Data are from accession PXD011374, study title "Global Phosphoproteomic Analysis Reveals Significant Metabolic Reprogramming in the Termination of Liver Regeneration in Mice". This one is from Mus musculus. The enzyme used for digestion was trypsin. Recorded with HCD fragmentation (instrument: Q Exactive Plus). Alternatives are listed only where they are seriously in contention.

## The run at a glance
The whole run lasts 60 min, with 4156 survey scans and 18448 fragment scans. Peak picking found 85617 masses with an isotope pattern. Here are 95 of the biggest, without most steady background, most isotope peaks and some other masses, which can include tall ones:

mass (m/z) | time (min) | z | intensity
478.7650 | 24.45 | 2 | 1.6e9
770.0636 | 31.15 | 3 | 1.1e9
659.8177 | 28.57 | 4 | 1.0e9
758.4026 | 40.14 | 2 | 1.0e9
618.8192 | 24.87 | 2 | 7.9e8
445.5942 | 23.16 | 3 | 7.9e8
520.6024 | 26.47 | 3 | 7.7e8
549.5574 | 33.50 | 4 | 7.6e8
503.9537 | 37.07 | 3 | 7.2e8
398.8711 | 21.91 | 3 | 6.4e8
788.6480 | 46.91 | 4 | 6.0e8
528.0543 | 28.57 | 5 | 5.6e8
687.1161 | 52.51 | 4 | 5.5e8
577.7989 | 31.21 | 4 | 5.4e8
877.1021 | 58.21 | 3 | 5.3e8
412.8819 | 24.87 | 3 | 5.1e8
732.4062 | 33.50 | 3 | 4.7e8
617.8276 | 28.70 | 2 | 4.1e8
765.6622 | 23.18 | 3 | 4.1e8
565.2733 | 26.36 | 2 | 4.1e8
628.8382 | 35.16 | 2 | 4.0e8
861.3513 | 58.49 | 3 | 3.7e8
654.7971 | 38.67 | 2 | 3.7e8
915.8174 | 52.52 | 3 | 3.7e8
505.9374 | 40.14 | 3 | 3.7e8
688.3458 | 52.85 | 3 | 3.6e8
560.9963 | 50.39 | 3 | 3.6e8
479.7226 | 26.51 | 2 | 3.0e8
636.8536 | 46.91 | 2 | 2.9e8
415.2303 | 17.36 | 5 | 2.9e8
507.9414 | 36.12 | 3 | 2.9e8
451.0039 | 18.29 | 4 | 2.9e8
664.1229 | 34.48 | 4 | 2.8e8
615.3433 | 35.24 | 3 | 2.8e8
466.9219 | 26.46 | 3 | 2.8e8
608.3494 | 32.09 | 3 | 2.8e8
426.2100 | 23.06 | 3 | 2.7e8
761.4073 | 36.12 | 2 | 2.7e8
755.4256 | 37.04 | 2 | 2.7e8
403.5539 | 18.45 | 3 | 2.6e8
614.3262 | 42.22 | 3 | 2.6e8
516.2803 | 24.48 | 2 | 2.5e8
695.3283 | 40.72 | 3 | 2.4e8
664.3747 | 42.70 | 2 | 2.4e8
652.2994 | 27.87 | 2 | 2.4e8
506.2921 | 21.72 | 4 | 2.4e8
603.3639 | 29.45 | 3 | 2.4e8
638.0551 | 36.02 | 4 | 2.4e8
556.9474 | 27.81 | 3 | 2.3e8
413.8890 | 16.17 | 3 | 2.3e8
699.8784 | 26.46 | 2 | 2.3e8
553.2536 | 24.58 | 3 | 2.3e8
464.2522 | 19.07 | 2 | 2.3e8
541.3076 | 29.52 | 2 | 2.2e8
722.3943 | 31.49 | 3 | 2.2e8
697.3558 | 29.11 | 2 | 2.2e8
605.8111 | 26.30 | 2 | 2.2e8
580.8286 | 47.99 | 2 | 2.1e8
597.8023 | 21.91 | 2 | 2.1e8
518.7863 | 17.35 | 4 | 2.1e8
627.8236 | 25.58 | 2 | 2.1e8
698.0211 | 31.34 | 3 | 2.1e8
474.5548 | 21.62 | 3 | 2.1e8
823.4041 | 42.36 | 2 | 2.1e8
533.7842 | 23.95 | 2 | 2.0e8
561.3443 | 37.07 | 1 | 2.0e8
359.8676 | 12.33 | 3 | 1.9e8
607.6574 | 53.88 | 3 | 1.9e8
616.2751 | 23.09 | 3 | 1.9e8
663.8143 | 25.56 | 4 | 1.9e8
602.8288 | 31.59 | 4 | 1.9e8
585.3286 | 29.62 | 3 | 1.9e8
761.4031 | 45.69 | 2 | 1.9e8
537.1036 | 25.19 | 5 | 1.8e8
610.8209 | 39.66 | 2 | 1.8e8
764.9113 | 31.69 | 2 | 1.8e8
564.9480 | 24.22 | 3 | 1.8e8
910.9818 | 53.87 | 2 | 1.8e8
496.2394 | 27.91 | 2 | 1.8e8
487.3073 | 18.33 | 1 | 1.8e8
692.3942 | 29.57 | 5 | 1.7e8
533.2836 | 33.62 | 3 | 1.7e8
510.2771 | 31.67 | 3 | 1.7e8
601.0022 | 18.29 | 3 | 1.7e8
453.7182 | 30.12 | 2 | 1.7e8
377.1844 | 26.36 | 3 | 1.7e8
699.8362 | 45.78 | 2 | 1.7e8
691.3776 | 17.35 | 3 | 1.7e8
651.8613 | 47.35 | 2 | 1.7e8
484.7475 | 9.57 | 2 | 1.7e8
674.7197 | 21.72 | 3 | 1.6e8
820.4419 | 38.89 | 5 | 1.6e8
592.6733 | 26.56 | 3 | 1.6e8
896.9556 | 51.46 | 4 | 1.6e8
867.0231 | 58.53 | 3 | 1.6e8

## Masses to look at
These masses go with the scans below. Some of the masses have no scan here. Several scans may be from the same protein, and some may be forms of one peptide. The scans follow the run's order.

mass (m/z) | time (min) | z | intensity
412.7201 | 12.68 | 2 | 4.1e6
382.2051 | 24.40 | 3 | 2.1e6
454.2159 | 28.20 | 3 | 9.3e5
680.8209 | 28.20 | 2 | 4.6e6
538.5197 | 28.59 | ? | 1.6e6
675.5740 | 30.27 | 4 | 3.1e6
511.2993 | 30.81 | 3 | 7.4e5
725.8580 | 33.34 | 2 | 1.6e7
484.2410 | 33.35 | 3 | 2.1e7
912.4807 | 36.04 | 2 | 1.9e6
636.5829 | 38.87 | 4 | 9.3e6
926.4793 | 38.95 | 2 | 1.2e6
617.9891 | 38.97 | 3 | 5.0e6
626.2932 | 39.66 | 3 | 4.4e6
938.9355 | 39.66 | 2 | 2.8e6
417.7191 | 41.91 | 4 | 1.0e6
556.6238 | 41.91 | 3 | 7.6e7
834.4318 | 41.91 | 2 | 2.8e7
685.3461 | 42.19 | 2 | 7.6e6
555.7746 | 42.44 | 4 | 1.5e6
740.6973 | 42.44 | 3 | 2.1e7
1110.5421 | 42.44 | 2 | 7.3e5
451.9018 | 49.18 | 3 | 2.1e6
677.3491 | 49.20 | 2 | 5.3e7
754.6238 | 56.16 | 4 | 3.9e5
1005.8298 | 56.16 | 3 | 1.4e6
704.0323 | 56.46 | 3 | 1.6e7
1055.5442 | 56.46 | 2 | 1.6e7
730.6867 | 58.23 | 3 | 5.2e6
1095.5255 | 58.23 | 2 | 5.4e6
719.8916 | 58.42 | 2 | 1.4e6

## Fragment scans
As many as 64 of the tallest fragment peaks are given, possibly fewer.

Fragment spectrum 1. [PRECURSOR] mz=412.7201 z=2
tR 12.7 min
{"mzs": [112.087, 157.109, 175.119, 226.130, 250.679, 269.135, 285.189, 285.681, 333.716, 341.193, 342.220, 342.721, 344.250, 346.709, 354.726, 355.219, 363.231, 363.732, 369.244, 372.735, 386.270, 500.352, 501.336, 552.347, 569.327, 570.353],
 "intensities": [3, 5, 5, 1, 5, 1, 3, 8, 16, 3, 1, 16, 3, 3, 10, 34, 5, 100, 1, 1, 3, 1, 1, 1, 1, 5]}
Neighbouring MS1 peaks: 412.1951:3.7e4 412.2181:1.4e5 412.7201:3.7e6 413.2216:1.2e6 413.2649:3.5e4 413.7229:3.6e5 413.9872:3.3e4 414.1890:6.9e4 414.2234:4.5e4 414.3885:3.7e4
Assignment: not identified

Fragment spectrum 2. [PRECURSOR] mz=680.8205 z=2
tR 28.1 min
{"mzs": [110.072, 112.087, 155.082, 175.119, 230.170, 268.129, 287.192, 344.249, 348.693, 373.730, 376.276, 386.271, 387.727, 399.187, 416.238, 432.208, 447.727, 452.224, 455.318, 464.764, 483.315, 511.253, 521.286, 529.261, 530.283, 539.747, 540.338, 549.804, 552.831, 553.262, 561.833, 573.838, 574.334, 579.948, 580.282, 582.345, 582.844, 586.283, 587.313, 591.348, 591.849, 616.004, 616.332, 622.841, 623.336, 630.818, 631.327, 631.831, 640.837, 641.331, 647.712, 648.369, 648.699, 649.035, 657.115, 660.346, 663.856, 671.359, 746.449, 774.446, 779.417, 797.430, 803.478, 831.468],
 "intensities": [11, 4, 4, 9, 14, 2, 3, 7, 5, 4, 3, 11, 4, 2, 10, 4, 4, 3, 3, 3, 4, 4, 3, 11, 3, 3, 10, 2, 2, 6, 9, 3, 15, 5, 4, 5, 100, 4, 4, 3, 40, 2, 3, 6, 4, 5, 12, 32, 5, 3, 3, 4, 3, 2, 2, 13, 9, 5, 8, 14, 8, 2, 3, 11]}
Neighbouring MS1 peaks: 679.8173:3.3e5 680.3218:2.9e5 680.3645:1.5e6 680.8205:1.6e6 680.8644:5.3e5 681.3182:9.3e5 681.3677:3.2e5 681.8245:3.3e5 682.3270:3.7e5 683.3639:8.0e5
Assignment: (+229.16)-RPS(+79.97)ALS(+79.97)QGR (confidence 90%)
Marked peaks: [(112.087, "immonium R-NH3"), (175.119, "y1+"), (230.170, "cleaved tag"), (386.271, "b1+"), (483.315, "b2+"), (631.831, "precursor-H3PO4++")]

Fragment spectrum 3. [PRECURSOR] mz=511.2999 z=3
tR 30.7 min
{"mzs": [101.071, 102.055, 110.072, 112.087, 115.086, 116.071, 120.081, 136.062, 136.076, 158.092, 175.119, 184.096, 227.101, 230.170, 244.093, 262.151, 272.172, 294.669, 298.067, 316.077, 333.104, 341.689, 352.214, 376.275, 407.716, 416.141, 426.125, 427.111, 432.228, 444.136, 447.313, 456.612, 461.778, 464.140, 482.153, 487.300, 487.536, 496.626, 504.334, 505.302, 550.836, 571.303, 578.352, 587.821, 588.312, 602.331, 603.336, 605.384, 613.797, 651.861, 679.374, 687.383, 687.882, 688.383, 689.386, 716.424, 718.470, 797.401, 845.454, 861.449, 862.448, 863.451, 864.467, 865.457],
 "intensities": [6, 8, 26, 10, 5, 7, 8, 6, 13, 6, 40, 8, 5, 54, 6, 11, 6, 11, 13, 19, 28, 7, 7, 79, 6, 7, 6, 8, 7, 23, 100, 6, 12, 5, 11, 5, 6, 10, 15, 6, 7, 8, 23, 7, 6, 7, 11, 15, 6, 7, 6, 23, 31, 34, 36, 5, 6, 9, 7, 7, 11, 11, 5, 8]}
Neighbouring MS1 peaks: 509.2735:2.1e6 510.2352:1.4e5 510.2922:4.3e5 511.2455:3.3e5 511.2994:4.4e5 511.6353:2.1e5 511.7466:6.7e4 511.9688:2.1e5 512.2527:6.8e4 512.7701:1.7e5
Assignment: (+229.16)-SDRPELTGAK(+229.16) (confidence 99%)
Marked peaks: [(102.055, "immonium E"), (112.087, "immonium R-NH3"), (230.170, "cleaved tag"), (294.669, "b3++"), (376.275, "y1+"), (407.716, "b5++"), (432.228, "b2+"), (447.313, "y2+"), (504.334, "y3+"), (550.836, "y8++"), (571.303, "b3-NH3+"), (605.384, "y4+"), (718.470, "y5+"), (797.401, "b5-NH3+")]

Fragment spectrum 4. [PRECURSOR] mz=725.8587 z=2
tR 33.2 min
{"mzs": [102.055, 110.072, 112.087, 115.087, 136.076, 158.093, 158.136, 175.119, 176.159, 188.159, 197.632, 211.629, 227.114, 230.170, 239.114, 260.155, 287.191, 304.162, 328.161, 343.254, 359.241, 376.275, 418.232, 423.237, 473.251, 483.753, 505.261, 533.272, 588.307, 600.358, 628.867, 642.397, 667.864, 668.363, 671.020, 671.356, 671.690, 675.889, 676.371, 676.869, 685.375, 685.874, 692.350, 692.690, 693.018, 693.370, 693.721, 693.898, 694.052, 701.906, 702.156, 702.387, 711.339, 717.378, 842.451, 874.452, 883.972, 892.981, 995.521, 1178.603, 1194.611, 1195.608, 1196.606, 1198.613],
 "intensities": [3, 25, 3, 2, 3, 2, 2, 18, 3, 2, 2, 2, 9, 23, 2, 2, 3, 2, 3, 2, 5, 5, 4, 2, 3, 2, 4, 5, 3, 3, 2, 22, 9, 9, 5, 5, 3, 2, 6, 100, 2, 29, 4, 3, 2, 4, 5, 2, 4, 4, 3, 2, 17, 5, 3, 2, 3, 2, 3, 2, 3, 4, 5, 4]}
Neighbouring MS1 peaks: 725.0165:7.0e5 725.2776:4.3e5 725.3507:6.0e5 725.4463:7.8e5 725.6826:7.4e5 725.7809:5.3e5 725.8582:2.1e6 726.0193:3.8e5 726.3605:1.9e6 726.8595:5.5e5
Assignment: (+229.16)-GMSHS(+79.97)PSVALR (confidence 98%)
Marked peaks: [(110.072, "immonium H"), (112.087, "immonium R-NH3"), (158.093, "y1-NH3+"), (175.119, "y1+"), (230.170, "cleaved tag"), (287.191, "b1+"), (359.241, "y3+"), (418.232, "b2+"), (505.261, "b3+"), (533.272, "b9-H3PO4++"), (642.397, "y6+"), (676.869, "precursor-H3PO4++"), (711.339, "b5-H3PO4+"), (1178.603, "b10-H3PO4+")]

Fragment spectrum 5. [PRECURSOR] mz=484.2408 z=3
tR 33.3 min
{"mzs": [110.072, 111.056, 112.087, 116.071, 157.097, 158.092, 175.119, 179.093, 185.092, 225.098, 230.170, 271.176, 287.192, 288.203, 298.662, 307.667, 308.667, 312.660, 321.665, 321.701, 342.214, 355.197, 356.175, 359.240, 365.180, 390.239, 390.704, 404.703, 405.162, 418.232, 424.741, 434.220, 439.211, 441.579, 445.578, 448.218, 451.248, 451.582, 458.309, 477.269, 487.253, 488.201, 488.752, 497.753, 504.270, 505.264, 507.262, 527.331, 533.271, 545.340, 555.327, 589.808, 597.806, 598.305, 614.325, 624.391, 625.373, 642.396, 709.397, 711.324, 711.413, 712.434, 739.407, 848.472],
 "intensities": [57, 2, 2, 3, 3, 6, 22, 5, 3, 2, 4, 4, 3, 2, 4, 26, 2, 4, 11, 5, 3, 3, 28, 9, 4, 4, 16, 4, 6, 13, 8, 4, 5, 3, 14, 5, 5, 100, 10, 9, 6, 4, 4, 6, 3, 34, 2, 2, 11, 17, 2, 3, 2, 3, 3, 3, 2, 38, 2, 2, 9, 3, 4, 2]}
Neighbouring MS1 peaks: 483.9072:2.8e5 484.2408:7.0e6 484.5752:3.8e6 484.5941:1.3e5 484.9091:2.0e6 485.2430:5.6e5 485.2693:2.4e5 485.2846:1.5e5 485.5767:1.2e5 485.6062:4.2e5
The same neutral mass as scan 4, at another charge and at about the same time. The peaks in common include scan 4's b1+, b2+, b3+, y1+, y3+ and y6+.
Assignment: (+229.16)-GMSHS(+79.97)PSVALR (confidence 99%)
Marked peaks: [(110.072, "immonium H"), (112.087, "immonium R-NH3"), (157.097, "internal-PS-CO"), (158.092, "y1-NH3+"), (175.119, "y1+"), (185.092, "internal-PS"), (225.098, "internal-SH"), (230.170, "cleaved tag"), (271.176, "y2-NH3+"), (287.192, "b1+"), (288.203, "y2+"), (312.660, "b4-H2O++"), (321.665, "b4++"), (321.701, "y6++"), (342.214, "y3-NH3+"), (355.197, "internal-PSVA"), (356.175, "b5-H3PO4++"), (359.240, "y3+"), (390.239, "a2+"), (404.703, "b6-H3PO4++"), (405.162, "b5++"), (418.232, "b2+"), (424.741, "y8-H3PO4++"), (448.218, "b7-H3PO4++"), (451.582, "precursor-H3PO4+++"), (458.309, "y4+"), (477.269, "a3+"), (487.253, "b3-H2O+"), (488.201, "b7-H2O++"), (497.753, "b8-H3PO4++"), (505.264, "b3+"), (527.331, "y5-H2O+"), (533.271, "b9-H3PO4++"), (545.340, "y5+"), (589.808, "b10-H3PO4++"), (642.396, "y6+"), (711.413, "y7-H3PO4+"), (848.472, "y8-H3PO4+")]

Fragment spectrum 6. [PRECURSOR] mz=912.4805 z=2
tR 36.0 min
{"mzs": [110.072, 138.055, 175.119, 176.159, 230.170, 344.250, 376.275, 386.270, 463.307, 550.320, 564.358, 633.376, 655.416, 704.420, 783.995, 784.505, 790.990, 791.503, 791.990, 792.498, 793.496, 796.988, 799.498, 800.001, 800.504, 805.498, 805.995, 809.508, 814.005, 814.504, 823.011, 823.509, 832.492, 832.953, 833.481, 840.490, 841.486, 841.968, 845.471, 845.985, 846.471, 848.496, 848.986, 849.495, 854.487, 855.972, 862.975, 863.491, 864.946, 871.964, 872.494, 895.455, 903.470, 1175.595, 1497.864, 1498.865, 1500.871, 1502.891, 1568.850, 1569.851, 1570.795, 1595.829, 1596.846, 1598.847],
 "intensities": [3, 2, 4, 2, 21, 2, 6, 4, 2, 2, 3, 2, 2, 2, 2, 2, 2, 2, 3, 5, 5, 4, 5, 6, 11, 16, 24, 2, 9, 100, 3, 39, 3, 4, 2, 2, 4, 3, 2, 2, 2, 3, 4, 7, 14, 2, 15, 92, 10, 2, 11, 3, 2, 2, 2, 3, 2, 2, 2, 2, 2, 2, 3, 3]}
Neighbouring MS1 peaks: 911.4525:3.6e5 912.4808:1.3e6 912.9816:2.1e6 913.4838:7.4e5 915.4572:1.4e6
Assignment: (+229.16)-RLS(+79.97)SLRAS(+79.97)TSK(+229.16) (confidence 45%) / (+229.16)-RLSS(+79.97)LRAS(+79.97)TSK(+229.16) (confidence 45%)
The site of the modification is ambiguous.
Marked peaks (best match): [(230.170, "cleaved tag"), (376.275, "y1+"), (386.270, "b1+"), (463.307, "y2+"), (564.358, "y3+"), (633.376, "y4-H3PO4+"), (655.416, "b4-H3PO4+"), (704.420, "y5-H3PO4+"), (863.491, "precursor-H3PO4++"), (903.470, "precursor-H2O++")]

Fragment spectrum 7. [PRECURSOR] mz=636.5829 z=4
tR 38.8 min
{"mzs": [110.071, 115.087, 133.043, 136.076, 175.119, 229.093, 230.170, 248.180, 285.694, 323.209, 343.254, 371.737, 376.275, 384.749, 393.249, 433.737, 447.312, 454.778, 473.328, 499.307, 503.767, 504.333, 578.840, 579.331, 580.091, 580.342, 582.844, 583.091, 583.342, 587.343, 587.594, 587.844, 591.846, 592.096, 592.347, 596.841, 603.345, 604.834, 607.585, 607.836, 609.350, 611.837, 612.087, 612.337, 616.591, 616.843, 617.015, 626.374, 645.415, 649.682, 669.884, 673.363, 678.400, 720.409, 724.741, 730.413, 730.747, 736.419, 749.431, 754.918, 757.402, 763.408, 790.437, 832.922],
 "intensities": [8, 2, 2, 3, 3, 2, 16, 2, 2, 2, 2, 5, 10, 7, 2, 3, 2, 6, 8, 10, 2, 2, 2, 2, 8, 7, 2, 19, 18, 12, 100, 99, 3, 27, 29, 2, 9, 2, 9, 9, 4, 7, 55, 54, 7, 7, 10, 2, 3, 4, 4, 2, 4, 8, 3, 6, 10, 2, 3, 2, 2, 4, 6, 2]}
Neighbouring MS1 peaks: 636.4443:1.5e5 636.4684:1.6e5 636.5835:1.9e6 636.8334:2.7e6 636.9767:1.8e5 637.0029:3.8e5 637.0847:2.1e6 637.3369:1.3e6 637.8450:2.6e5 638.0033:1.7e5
Assignment: (+229.16)-LS(+79.97)SLRAS(+79.97)TSK(+229.16)SESSQK(+229.16) (confidence 50%) / (+229.16)-LSS(+79.97)LRAS(+79.97)TSK(+229.16)SESSQK(+229.16) (confidence 45%)
The site of the modification is ambiguous.
Marked peaks (best match): [(230.170, "cleaved tag"), (343.254, "b1+"), (376.275, "y1+"), (384.749, "b5-H3PO4++"), (433.737, "b5++"), (499.307, "b3-H3PO4+"), (503.767, "b7-H3PO4++"), (504.333, "y2+"), (612.087, "precursor-H3PO4++++"), (612.337, "precursor-H3PO4++++ M+1"), (626.374, "y7++"), (649.682, "y13+++"), (669.884, "y8++"), (678.400, "y4+"), (720.409, "y9++"), (754.918, "y10-H3PO4++"), (790.437, "y11-H3PO4++")]

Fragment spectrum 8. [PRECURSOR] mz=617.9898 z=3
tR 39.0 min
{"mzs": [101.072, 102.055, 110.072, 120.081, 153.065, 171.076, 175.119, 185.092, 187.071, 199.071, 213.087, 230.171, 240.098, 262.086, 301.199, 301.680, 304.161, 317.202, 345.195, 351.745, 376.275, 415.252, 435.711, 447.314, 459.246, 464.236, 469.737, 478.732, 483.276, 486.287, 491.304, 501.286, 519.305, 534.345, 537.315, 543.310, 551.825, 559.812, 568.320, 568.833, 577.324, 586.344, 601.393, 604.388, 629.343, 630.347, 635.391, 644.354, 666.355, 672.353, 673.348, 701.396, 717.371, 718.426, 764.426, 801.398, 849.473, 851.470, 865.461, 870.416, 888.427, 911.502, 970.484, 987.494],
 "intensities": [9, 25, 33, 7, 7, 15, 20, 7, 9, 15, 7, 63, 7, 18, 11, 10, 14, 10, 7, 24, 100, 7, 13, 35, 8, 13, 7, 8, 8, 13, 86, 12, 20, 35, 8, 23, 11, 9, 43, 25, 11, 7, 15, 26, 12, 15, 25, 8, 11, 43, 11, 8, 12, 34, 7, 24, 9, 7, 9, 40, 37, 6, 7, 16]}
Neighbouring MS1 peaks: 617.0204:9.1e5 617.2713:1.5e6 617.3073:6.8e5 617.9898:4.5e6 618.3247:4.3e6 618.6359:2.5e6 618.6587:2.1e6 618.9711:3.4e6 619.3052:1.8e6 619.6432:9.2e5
Assignment: (+229.16)-ANAGEESVM(+15.99)NLDK(+229.16) (confidence 99%)
Marked peaks: [(102.055, "immonium E"), (230.171, "cleaved tag"), (376.275, "y1+"), (415.252, "b2+"), (486.287, "b3+"), (491.304, "y2+"), (543.310, "b4+"), (604.388, "y3+"), (644.354, "a5+"), (672.353, "b5+"), (701.396, "y4-NH3+"), (718.426, "y4+"), (801.398, "b6+"), (865.461, "y5+"), (870.416, "b7-H2O+"), (888.427, "b7+"), (987.494, "b8+")]

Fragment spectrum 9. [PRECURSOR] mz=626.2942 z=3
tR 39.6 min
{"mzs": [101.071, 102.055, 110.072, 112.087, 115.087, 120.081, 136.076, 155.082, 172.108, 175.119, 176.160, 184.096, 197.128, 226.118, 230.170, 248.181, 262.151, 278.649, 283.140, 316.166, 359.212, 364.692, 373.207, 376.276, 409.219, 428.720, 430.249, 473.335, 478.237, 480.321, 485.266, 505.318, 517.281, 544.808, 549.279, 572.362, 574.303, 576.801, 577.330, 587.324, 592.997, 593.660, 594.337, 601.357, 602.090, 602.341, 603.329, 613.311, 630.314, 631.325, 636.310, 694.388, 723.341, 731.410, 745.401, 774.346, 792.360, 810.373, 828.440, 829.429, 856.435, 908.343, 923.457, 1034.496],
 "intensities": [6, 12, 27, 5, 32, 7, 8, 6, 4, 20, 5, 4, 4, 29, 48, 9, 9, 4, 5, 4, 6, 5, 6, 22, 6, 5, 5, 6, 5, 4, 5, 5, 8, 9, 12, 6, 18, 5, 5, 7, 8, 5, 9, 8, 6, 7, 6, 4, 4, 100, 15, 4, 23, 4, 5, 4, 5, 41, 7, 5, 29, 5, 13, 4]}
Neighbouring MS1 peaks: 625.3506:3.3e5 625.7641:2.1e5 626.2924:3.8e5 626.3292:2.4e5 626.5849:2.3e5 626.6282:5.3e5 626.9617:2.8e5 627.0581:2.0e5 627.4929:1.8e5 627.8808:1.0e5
Assignment: (+229.16)-EASGGPQLSSSAS(+79.97)FSR (confidence 95%)
Marked peaks: [(101.071, "immonium Q"), (102.055, "immonium E"), (112.087, "immonium R-NH3"), (120.081, "immonium F"), (155.082, "internal-GP"), (175.119, "y1+"), (226.118, "internal-PQ"), (230.170, "cleaved tag"), (262.151, "y2+"), (283.140, "internal-GPQ"), (359.212, "b1+"), (409.219, "y3+"), (430.249, "b2+"), (478.237, "y4-H3PO4+"), (517.281, "b3+"), (549.279, "y5-H3PO4+"), (574.303, "b4+"), (603.329, "a5+"), (613.311, "b5-H2O+"), (631.325, "b5+"), (636.310, "y6-H3PO4+"), (723.341, "y7-H3PO4+"), (810.373, "y8-H3PO4+"), (828.440, "a7+"), (856.435, "b7+"), (908.343, "y8+"), (923.457, "y9-H3PO4+")]

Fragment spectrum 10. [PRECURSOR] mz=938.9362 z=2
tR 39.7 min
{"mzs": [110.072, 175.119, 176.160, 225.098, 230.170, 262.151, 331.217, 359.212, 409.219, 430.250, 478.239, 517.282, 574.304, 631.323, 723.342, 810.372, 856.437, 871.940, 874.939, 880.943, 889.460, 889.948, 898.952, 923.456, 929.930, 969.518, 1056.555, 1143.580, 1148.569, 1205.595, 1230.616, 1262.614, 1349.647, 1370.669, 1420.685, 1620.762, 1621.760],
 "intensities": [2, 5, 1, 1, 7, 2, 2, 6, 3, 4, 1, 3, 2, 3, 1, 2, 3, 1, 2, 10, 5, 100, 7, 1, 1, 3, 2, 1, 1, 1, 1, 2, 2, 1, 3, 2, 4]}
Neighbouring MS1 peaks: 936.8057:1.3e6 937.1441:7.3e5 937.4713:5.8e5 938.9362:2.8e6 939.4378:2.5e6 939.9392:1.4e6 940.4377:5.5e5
The same neutral mass as scan 9, at another charge and at about the same time. Shared peaks include that scan's b2+, b3+, b4+, b5+, b7+, y1+, y2+ and y3+.
Assignment: (+229.16)-EASGGPQLSSSAS(+79.97)FSR (confidence 98%)
Marked peaks: [(175.119, "y1+"), (230.170, "cleaved tag"), (262.151, "y2+"), (331.217, "a1+"), (359.212, "b1+"), (409.219, "y3+"), (430.250, "b2+"), (478.239, "y4-H3PO4+"), (517.282, "b3+"), (574.304, "b4+"), (631.323, "b5+"), (723.342, "y7-H3PO4+"), (810.372, "y8-H3PO4+"), (856.437, "b7+"), (889.948, "precursor-H3PO4++"), (923.456, "y9-H3PO4+"), (929.930, "precursor-H2O++"), (969.518, "b8+"), (1056.555, "b9+"), (1143.580, "b10+"), (1148.569, "y11-H3PO4+"), (1205.595, "y12-H3PO4+"), (1230.616, "b11+"), (1262.614, "y13-H3PO4+"), (1349.647, "y14-H3PO4+"), (1370.669, "b13-H3PO4+"), (1420.685, "y15-H3PO4+")]

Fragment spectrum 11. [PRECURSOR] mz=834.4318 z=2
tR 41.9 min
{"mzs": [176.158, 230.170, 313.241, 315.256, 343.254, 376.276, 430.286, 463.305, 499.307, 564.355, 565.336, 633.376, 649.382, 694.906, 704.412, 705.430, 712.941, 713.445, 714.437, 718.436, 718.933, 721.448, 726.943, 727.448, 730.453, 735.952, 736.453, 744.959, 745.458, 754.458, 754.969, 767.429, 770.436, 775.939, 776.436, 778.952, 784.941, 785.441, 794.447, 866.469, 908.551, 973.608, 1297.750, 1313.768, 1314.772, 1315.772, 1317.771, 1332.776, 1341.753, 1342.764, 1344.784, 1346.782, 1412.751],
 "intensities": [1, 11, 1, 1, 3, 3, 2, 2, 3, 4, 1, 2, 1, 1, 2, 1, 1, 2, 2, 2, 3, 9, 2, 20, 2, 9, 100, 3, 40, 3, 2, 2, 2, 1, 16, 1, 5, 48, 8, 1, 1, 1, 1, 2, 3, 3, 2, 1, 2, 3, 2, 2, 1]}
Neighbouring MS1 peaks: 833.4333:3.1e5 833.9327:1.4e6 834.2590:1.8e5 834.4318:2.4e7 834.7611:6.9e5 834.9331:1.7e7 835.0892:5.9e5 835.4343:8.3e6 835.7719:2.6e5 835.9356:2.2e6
Assignment: (+229.16)-LSS(+79.97)LRAS(+79.97)TSK(+229.16) (confidence 95%)
Marked peaks: [(230.170, "cleaved tag"), (315.256, "a1+"), (343.254, "b1+"), (376.276, "y1+"), (430.286, "b2+"), (463.305, "y2+"), (499.307, "b3-H3PO4+"), (564.355, "y3+"), (633.376, "y4-H3PO4+"), (704.412, "y5-H3PO4+"), (785.441, "precursor-H3PO4++"), (866.469, "b5+")]

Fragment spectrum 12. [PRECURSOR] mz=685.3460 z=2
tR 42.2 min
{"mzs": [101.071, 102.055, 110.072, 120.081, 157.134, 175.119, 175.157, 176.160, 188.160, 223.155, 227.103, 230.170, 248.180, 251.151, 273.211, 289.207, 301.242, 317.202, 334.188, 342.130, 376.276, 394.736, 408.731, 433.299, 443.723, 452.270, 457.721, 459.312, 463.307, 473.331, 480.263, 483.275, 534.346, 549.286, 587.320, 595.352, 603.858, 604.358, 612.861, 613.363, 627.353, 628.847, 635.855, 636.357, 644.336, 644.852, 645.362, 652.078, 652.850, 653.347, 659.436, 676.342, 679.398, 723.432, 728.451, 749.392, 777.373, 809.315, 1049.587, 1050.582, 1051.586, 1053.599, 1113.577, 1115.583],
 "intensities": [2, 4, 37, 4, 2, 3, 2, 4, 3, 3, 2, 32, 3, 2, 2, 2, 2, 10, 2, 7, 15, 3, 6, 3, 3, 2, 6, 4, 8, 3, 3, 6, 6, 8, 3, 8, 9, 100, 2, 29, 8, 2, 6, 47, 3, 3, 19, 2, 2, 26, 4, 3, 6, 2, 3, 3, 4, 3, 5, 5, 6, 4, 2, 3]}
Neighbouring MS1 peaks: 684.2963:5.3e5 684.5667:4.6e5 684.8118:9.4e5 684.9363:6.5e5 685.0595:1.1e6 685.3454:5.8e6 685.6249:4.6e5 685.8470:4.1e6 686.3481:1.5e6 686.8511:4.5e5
Assignment: (+229.16)-SYS(+79.97)SLM(+15.99)K(+229.16) (confidence 95%)
Marked peaks: [(230.170, "cleaved tag"), (289.207, "a1+"), (317.202, "b1+"), (376.276, "y1+"), (452.270, "a2+"), (459.312, "y2-CH4SO+"), (480.263, "b2+"), (549.286, "b3-H3PO4+"), (636.357, "precursor-H3PO4++"), (653.347, "precursor-CH4SO++"), (676.342, "precursor-H2O++"), (723.432, "y4+"), (749.392, "b5-H3PO4+")]

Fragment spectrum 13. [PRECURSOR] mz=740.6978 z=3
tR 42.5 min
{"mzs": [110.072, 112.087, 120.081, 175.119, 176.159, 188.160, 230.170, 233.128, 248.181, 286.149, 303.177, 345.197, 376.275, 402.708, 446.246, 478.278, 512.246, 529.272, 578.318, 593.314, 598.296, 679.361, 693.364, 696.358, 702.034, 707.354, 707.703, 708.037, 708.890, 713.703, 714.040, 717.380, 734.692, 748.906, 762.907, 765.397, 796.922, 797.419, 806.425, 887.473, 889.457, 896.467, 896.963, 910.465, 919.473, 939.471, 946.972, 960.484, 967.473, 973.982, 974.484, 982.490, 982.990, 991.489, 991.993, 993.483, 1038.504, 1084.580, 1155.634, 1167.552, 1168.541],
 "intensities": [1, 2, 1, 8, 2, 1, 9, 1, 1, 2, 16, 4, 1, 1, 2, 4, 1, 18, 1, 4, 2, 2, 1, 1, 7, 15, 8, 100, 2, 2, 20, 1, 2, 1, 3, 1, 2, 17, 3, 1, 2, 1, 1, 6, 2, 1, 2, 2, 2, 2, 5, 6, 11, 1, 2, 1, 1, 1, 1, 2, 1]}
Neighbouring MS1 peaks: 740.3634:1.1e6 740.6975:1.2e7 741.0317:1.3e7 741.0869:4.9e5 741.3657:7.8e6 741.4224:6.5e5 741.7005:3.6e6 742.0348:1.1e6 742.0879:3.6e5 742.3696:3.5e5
Assignment: (+229.16)-DTFNPYAEK(+229.16)S(+79.97)PEQR (confidence 99%)
Marked peaks: [(112.087, "immonium R-NH3"), (120.081, "immonium F"), (175.119, "y1+"), (230.170, "cleaved tag"), (286.149, "y2-NH3+"), (303.177, "y2+"), (345.197, "b1+"), (446.246, "b2+"), (478.278, "y6-H3PO4++"), (512.246, "y4-NH3+"), (529.272, "y4+"), (578.318, "y8-H3PO4++"), (593.314, "b3+"), (598.296, "y5-H3PO4+"), (679.361, "a4+"), (707.354, "b4+"), (708.037, "precursor-H3PO4+++"), (734.692, "precursor-H2O+++"), (762.907, "b9++"), (765.397, "y11-H3PO4++"), (797.419, "b10-H3PO4++"), (889.457, "y13-H3PO4++"), (910.465, "b12-H3PO4++"), (939.471, "a6+"), (967.473, "b6+"), (1038.504, "b7+"), (1155.634, "y8-H3PO4+"), (1167.552, "b8+")]

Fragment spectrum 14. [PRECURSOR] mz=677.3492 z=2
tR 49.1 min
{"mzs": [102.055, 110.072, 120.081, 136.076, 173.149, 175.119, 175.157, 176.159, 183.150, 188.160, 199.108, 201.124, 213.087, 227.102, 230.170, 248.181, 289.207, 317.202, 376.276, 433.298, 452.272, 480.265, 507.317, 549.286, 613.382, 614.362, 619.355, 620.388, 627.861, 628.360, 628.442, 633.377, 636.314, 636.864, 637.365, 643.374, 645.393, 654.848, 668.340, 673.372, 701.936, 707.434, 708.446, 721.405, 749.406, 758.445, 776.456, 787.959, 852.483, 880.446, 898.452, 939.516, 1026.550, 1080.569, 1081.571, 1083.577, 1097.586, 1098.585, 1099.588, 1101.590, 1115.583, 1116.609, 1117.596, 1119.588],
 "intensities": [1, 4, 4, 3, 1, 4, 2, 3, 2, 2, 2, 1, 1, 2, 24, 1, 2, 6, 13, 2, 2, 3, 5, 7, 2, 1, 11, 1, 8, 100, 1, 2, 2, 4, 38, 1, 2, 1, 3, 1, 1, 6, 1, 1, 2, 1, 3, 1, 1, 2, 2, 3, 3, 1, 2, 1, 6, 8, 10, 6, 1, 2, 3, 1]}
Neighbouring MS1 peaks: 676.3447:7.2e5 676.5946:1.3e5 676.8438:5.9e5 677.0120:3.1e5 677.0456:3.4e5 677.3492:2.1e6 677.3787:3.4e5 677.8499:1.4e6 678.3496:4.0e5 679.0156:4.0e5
Against scan 12, this peptide measures about 15.99 Da lighter. The peaks in common include scan 12's b1+, b2+ and y1+. Moved by the same mass: scan 12's y4+ to 707.434.
Assignment: (+229.16)-SYS(+79.97)SLMK(+229.16) (confidence 95%)
Marked peaks: [(136.076, "immonium Y"), (201.124, "internal-SL"), (230.170, "cleaved tag"), (289.207, "a1+"), (317.202, "b1+"), (376.276, "y1+"), (452.272, "a2+"), (480.265, "b2+"), (507.317, "y2+"), (549.286, "b3-H3PO4+"), (628.360, "precursor-H3PO4++"), (636.314, "b4-H3PO4+"), (668.340, "precursor-H2O++"), (707.434, "y4+"), (749.406, "b5-H3PO4+"), (776.456, "y5-H3PO4+"), (880.446, "b6-H3PO4+"), (939.516, "y6-H3PO4+")]

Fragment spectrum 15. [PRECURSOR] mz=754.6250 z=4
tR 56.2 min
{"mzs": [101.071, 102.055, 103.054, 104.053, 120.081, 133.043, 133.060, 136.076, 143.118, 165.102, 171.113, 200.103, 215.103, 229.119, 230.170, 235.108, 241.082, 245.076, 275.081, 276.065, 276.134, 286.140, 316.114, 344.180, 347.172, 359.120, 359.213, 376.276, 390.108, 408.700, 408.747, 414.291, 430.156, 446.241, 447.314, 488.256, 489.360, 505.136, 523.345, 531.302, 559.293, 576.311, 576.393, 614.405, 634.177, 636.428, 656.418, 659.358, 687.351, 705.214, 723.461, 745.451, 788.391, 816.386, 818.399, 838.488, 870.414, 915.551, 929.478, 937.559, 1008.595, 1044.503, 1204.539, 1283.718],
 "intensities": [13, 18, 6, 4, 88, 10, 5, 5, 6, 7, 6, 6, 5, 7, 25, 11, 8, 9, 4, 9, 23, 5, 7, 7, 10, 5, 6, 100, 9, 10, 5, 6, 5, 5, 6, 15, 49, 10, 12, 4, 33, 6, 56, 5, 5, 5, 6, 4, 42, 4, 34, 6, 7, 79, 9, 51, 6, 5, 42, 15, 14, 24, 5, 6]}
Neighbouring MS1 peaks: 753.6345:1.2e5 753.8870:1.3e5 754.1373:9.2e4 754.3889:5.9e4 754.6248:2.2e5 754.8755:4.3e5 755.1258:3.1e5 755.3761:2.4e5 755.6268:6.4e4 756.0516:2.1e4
Assignment: (+229.16)-EEAQEIDC(+57.02)NDEAVFQAVDFSLK(+229.16) (confidence 99%)
Marked peaks: [(101.071, "immonium Q"), (102.055, "immonium E"), (120.081, "immonium F"), (133.043, "immonium C(cam)"), (143.118, "internal-AV-CO"), (171.113, "internal-AV"), (200.103, "internal-AQ"), (215.103, "internal-VD"), (229.119, "internal-ID"), (230.170, "cleaved tag"), (235.108, "internal-FS"), (245.076, "internal-DE"), (275.081, "internal-C(+57.02)N"), (276.065, "internal-DC(+57.02)"), (276.134, "internal-FQ"), (286.140, "internal-AVD"), (316.114, "internal-DEA"), (347.172, "internal-FQA"), (359.120, "internal-NDE"), (359.213, "b1+"), (376.276, "y1+"), (390.108, "internal-DC(+57.02)N"), (430.156, "internal-NDEA"), (446.241, "internal-AVFQ"), (488.256, "b2+"), (489.360, "y2+"), (505.136, "internal-DC(+57.02)ND"), (531.302, "a3+"), (559.293, "b3+"), (576.393, "y3+"), (659.358, "a4+"), (687.351, "b4+"), (723.461, "y4+"), (838.488, "y5+"), (929.478, "b6+"), (937.559, "y6+"), (1008.595, "y7+"), (1044.503, "b7+"), (1204.539, "b8+"), (1283.718, "y9+")]

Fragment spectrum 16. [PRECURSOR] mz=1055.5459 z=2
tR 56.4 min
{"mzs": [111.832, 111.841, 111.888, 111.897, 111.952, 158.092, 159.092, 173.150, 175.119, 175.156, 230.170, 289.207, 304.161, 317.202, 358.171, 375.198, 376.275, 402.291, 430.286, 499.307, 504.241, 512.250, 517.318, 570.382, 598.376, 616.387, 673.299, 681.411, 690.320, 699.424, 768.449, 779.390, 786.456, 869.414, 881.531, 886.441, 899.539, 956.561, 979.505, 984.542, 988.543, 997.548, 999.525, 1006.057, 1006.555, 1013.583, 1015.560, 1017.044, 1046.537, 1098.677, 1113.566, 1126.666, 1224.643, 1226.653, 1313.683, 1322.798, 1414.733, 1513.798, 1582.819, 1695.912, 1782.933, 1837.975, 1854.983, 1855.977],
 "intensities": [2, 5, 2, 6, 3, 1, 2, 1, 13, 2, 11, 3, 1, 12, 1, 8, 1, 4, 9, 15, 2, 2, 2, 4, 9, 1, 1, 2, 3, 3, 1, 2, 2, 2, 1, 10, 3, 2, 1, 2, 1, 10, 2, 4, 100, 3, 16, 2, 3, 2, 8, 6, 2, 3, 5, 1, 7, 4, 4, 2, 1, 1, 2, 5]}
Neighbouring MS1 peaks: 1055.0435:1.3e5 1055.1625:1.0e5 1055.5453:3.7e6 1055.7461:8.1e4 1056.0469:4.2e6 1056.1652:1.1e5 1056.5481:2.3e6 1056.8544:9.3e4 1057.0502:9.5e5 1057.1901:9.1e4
Assignment: (+229.16)-SLS(+79.97)VTSLGGLPVWEAER (confidence 98%)
Marked peaks: [(158.092, "y1-NH3+"), (159.092, "immonium W"), (175.119, "y1+"), (230.170, "cleaved tag"), (289.207, "a1+"), (304.161, "y2+"), (317.202, "b1+"), (358.171, "y3-NH3+"), (375.198, "y3+"), (402.291, "a2+"), (430.286, "b2+"), (499.307, "b3-H3PO4+"), (504.241, "y4+"), (512.250, "internal-PVWE"), (598.376, "b4-H3PO4+"), (673.299, "y5-NH3+"), (690.320, "y5+"), (699.424, "b5-H3PO4+"), (779.390, "b5-H2O+"), (786.456, "b6-H3PO4+"), (869.414, "y7-NH3+"), (886.441, "y7+"), (899.539, "b7-H3PO4+"), (956.561, "b8-H3PO4+"), (979.505, "b7-H2O+"), (999.525, "y8+"), (1006.555, "precursor-H3PO4++"), (1013.583, "b9-H3PO4+"), (1046.537, "precursor-H2O++"), (1113.566, "y10+"), (1126.666, "b10-H3PO4+"), (1224.643, "b10+"), (1226.653, "y11+"), (1313.683, "y12+"), (1322.798, "b12-H3PO4+"), (1414.733, "y13+"), (1513.798, "y14+"), (1582.819, "y15-H3PO4+"), (1695.912, "y16-H3PO4+"), (1837.975, "b16-H3PO4+")]

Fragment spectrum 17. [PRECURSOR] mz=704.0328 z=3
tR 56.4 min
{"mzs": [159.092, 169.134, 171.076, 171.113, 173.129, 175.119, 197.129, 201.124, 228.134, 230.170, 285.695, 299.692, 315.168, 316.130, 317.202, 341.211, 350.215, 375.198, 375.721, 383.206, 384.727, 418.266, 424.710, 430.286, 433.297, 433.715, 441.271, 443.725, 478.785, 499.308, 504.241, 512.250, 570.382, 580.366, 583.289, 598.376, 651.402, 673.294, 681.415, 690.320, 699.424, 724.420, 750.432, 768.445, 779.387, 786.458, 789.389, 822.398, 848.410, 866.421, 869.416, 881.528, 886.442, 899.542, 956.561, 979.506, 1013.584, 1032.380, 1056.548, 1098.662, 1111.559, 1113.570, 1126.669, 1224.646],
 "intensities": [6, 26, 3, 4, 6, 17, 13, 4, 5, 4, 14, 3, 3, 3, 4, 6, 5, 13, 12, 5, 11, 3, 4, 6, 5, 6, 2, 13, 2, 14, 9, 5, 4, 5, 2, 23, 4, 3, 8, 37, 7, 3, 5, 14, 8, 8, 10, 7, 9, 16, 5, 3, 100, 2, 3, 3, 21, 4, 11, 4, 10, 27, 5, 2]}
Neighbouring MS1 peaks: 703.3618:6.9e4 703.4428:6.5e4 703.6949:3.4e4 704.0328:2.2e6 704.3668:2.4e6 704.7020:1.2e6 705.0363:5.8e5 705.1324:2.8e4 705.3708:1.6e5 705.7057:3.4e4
The same neutral mass as scan 16, at another charge and at about the same time. Shared peaks include that scan's b2+, b10+, y1+, y3+, y4+, y5+, y7+ and y10+.
Assignment: (+229.16)-SLS(+79.97)VTSLGGLPVWEAER (confidence 99%)
Marked peaks: [(159.092, "immonium W"), (169.134, "internal-PV-CO"), (171.113, "internal-LG"), (173.129, "internal-VT-CO"), (175.119, "y1+"), (197.129, "internal-PV"), (201.124, "internal-VT"), (228.134, "internal-LGG"), (230.170, "cleaved tag"), (315.168, "internal-SLGG"), (316.130, "internal-WE"), (317.202, "b1+"), (375.198, "y3+"), (383.206, "internal-PVW"), (430.286, "b2+"), (443.725, "y7++"), (499.308, "b3-H3PO4+"), (504.241, "y4+"), (512.250, "internal-PVWE"), (583.289, "internal-PVWEA"), (598.376, "b4-H3PO4+"), (673.294, "y5-NH3+"), (690.320, "y5+"), (699.424, "b5-H3PO4+"), (779.387, "b5-H2O+"), (786.458, "b6-H3PO4+"), (789.389, "y6+"), (866.421, "b6-H2O+"), (869.416, "y7-NH3+"), (886.442, "y7+"), (899.542, "b7-H3PO4+"), (956.561, "b8-H3PO4+"), (979.506, "b7-H2O+"), (1013.584, "b9-H3PO4+"), (1056.548, "y9+"), (1111.559, "b9+"), (1113.570, "y10+"), (1126.669, "b10-H3PO4+"), (1224.646, "b10+")]

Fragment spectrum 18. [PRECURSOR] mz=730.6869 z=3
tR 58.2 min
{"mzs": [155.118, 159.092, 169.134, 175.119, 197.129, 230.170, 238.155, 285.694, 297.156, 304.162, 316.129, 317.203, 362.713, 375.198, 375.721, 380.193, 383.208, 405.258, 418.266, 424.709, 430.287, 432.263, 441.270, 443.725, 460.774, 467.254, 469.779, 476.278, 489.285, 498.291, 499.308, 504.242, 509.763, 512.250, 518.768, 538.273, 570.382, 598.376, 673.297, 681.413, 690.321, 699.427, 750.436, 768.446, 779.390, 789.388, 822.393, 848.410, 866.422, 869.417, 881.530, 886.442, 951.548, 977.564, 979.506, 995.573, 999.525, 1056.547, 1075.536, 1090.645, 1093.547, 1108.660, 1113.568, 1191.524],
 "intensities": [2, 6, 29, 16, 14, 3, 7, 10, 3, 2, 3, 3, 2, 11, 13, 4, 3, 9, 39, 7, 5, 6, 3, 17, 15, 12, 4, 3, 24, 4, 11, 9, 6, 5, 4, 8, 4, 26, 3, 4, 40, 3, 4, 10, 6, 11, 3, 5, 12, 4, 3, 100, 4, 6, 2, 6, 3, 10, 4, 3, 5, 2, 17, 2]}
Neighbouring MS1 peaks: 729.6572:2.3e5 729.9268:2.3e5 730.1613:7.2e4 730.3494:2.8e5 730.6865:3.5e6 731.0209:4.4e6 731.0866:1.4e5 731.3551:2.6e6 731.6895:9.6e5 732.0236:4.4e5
Against scan 16, the neutral mass is about 79.96 Da heavier. The peaks in common include scan 16's y1+, y2+, y3+, y4+, y5+, y7+, y8+ and y10+.
Assignment: (+229.16)-SLS(+79.97)VTS(+79.97)LGGLPVWEAER (confidence 85%) / (+229.16)-SLS(+79.97)VT(+79.97)SLGGLPVWEAER (confidence 15%)
The site of the modification is ambiguous.
Marked peaks (best match): [(159.092, "immonium W"), (169.134, "internal-PV-CO"), (175.119, "y1+"), (197.129, "internal-PV"), (230.170, "cleaved tag"), (304.162, "y2+"), (316.129, "internal-WE"), (317.203, "b1+"), (375.198, "y3+"), (383.208, "internal-PVW"), (430.287, "b2+"), (443.725, "y7++"), (499.308, "b3-H3PO4+"), (504.242, "y4+"), (512.250, "internal-PVWE"), (598.376, "b4-H3PO4+"), (673.297, "y5-NH3+"), (690.321, "y5+"), (699.427, "b5-H3PO4+"), (779.390, "b5-H2O+"), (789.388, "y6+"), (866.422, "b6-H3PO4+"), (869.417, "y7-NH3+"), (886.442, "y7+"), (979.506, "b7-H3PO4+"), (999.525, "y8+"), (1056.547, "y9+"), (1093.547, "b9-H3PO4+"), (1113.568, "y10+"), (1191.524, "b9+")]

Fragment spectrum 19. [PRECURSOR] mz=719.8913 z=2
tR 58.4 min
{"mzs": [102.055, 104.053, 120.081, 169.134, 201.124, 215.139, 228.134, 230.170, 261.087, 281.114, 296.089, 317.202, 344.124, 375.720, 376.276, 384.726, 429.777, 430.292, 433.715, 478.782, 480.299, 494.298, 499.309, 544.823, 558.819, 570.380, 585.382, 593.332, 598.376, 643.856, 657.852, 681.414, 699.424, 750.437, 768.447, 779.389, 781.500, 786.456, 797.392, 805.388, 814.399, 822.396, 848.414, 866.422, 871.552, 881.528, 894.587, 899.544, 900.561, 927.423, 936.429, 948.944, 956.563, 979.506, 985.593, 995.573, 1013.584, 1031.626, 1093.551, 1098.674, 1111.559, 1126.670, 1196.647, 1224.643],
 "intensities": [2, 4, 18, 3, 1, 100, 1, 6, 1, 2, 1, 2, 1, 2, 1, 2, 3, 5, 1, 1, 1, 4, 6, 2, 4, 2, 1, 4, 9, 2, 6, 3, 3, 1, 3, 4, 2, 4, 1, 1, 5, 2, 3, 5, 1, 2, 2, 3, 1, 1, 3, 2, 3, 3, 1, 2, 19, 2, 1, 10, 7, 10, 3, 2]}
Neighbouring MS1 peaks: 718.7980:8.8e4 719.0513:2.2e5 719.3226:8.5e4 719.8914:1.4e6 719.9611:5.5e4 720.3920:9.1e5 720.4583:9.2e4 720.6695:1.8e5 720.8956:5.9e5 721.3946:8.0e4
Relative to scan 17, this peptide measures about 671.31 Da lighter. Shared peaks include that scan's b1+, b9+ and b10+. Moved by the same mass: that scan's y7+ to 215.139 (y2+ here).
Assignment: (+229.16)-SLS(+79.97)VTSLGGLPV (confidence 98%)
Marked peaks: [(201.124, "internal-VT"), (215.139, "y2+"), (228.134, "internal-LGG"), (230.170, "cleaved tag"), (317.202, "b1+"), (499.309, "b3-H3PO4+"), (598.376, "b4-H3PO4+"), (699.424, "b5-H3PO4+"), (779.389, "b5-H2O+"), (786.456, "b6-H3PO4+"), (866.422, "b6-H2O+"), (899.544, "b7-H3PO4+"), (956.563, "b8-H3PO4+"), (979.506, "b7-H2O+"), (1013.584, "b9-H3PO4+"), (1093.551, "b9-H2O+"), (1111.559, "b9+"), (1126.670, "b10-H3PO4+"), (1196.647, "a10+"), (1224.643, "b10+")]

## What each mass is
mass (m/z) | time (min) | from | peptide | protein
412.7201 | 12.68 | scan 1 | not assigned | -
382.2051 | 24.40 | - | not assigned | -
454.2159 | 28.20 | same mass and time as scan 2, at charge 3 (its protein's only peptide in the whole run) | (+229.16)-RPS(+79.97)ALS(+79.97)QGR | Gp1ba (rests on one peptide)
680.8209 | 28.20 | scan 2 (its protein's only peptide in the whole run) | (+229.16)-RPS(+79.97)ALS(+79.97)QGR | Gp1ba (rests on one peptide)
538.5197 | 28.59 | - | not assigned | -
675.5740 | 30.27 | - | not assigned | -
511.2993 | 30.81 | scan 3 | (+229.16)-SDRPELTGAK(+229.16) | Etfa
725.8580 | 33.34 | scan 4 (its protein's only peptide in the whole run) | (+229.16)-GMSHS(+79.97)PSVALR | Prox1 (rests on one peptide)
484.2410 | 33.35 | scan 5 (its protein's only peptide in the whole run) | (+229.16)-GMSHS(+79.97)PSVALR | Prox1 (rests on one peptide)
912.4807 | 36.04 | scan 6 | (+229.16)-RLS(+79.97)SLRAS(+79.97)TSK(+229.16) (site uncertain) | Rps6
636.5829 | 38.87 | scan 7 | (+229.16)-LS(+79.97)SLRAS(+79.97)TSK(+229.16)SESSQK(+229.16) (site uncertain) | Rps6
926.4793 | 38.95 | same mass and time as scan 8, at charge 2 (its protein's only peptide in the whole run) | (+229.16)-ANAGEESVM(+15.99)NLDK(+229.16) | Sdha (rests on one peptide)
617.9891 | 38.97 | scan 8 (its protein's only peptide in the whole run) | (+229.16)-ANAGEESVM(+15.99)NLDK(+229.16) | Sdha (rests on one peptide)
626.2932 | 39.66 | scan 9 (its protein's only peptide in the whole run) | (+229.16)-EASGGPQLSSSAS(+79.97)FSR | Ptpmt1 (rests on one peptide)
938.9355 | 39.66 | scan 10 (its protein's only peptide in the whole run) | (+229.16)-EASGGPQLSSSAS(+79.97)FSR | Ptpmt1 (rests on one peptide)
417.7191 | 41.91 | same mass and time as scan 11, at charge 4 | (+229.16)-LSS(+79.97)LRAS(+79.97)TSK(+229.16) | Rps6
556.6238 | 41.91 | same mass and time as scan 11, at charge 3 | (+229.16)-LSS(+79.97)LRAS(+79.97)TSK(+229.16) | Rps6
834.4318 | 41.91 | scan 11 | (+229.16)-LSS(+79.97)LRAS(+79.97)TSK(+229.16) | Rps6
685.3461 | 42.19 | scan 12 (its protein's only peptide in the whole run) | (+229.16)-SYS(+79.97)SLM(+15.99)K(+229.16) | Ccdc25 (rests on one peptide)
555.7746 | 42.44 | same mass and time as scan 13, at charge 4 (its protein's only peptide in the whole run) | (+229.16)-DTFNPYAEK(+229.16)S(+79.97)PEQR | Flt4 (rests on one peptide)
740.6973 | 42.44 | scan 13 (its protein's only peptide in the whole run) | (+229.16)-DTFNPYAEK(+229.16)S(+79.97)PEQR | Flt4 (rests on one peptide)
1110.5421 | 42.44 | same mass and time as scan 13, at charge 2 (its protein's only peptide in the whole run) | (+229.16)-DTFNPYAEK(+229.16)S(+79.97)PEQR | Flt4 (rests on one peptide)
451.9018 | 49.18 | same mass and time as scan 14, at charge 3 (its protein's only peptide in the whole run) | (+229.16)-SYS(+79.97)SLMK(+229.16) | Ccdc25 (rests on one peptide)
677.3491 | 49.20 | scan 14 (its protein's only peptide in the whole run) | (+229.16)-SYS(+79.97)SLMK(+229.16) | Ccdc25 (rests on one peptide)
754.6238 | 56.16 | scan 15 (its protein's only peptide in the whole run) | (+229.16)-EEAQEIDC(+57.02)NDEAVFQAVDFSLK(+229.16) | Kng1 (rests on one peptide)
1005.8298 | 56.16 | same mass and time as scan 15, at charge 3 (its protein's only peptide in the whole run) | (+229.16)-EEAQEIDC(+57.02)NDEAVFQAVDFSLK(+229.16) | Kng1 (rests on one peptide)
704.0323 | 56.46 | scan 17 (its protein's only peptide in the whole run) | (+229.16)-SLS(+79.97)VTSLGGLPVWEAER | Gys2 (rests on one peptide)
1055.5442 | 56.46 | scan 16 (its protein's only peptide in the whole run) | (+229.16)-SLS(+79.97)VTSLGGLPVWEAER | Gys2 (rests on one peptide)
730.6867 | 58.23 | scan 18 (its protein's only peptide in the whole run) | (+229.16)-SLS(+79.97)VTS(+79.97)LGGLPVWEAER (site uncertain) | Gys2 (rests on one peptide)
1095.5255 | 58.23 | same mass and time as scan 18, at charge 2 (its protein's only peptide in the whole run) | (+229.16)-SLS(+79.97)VTS(+79.97)LGGLPVWEAER (site uncertain) | Gys2 (rests on one peptide)
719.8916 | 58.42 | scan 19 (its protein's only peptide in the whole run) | (+229.16)-SLS(+79.97)VTSLGGLPV | Gys2 (rests on one peptide)

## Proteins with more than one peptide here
- Scans 6, 7 and 11: 3 peptides of Small ribosomal subunit protein eS6 (Rps6, P62754). These scans cover residues 233-249 of its 249 residues.
- Scans 16, 17, 18 and 19: 2 peptides of Glycogen [starch] synthase, liver (Gys2, Q8VCB3). These scans cover residues 6-22 of its 704 residues.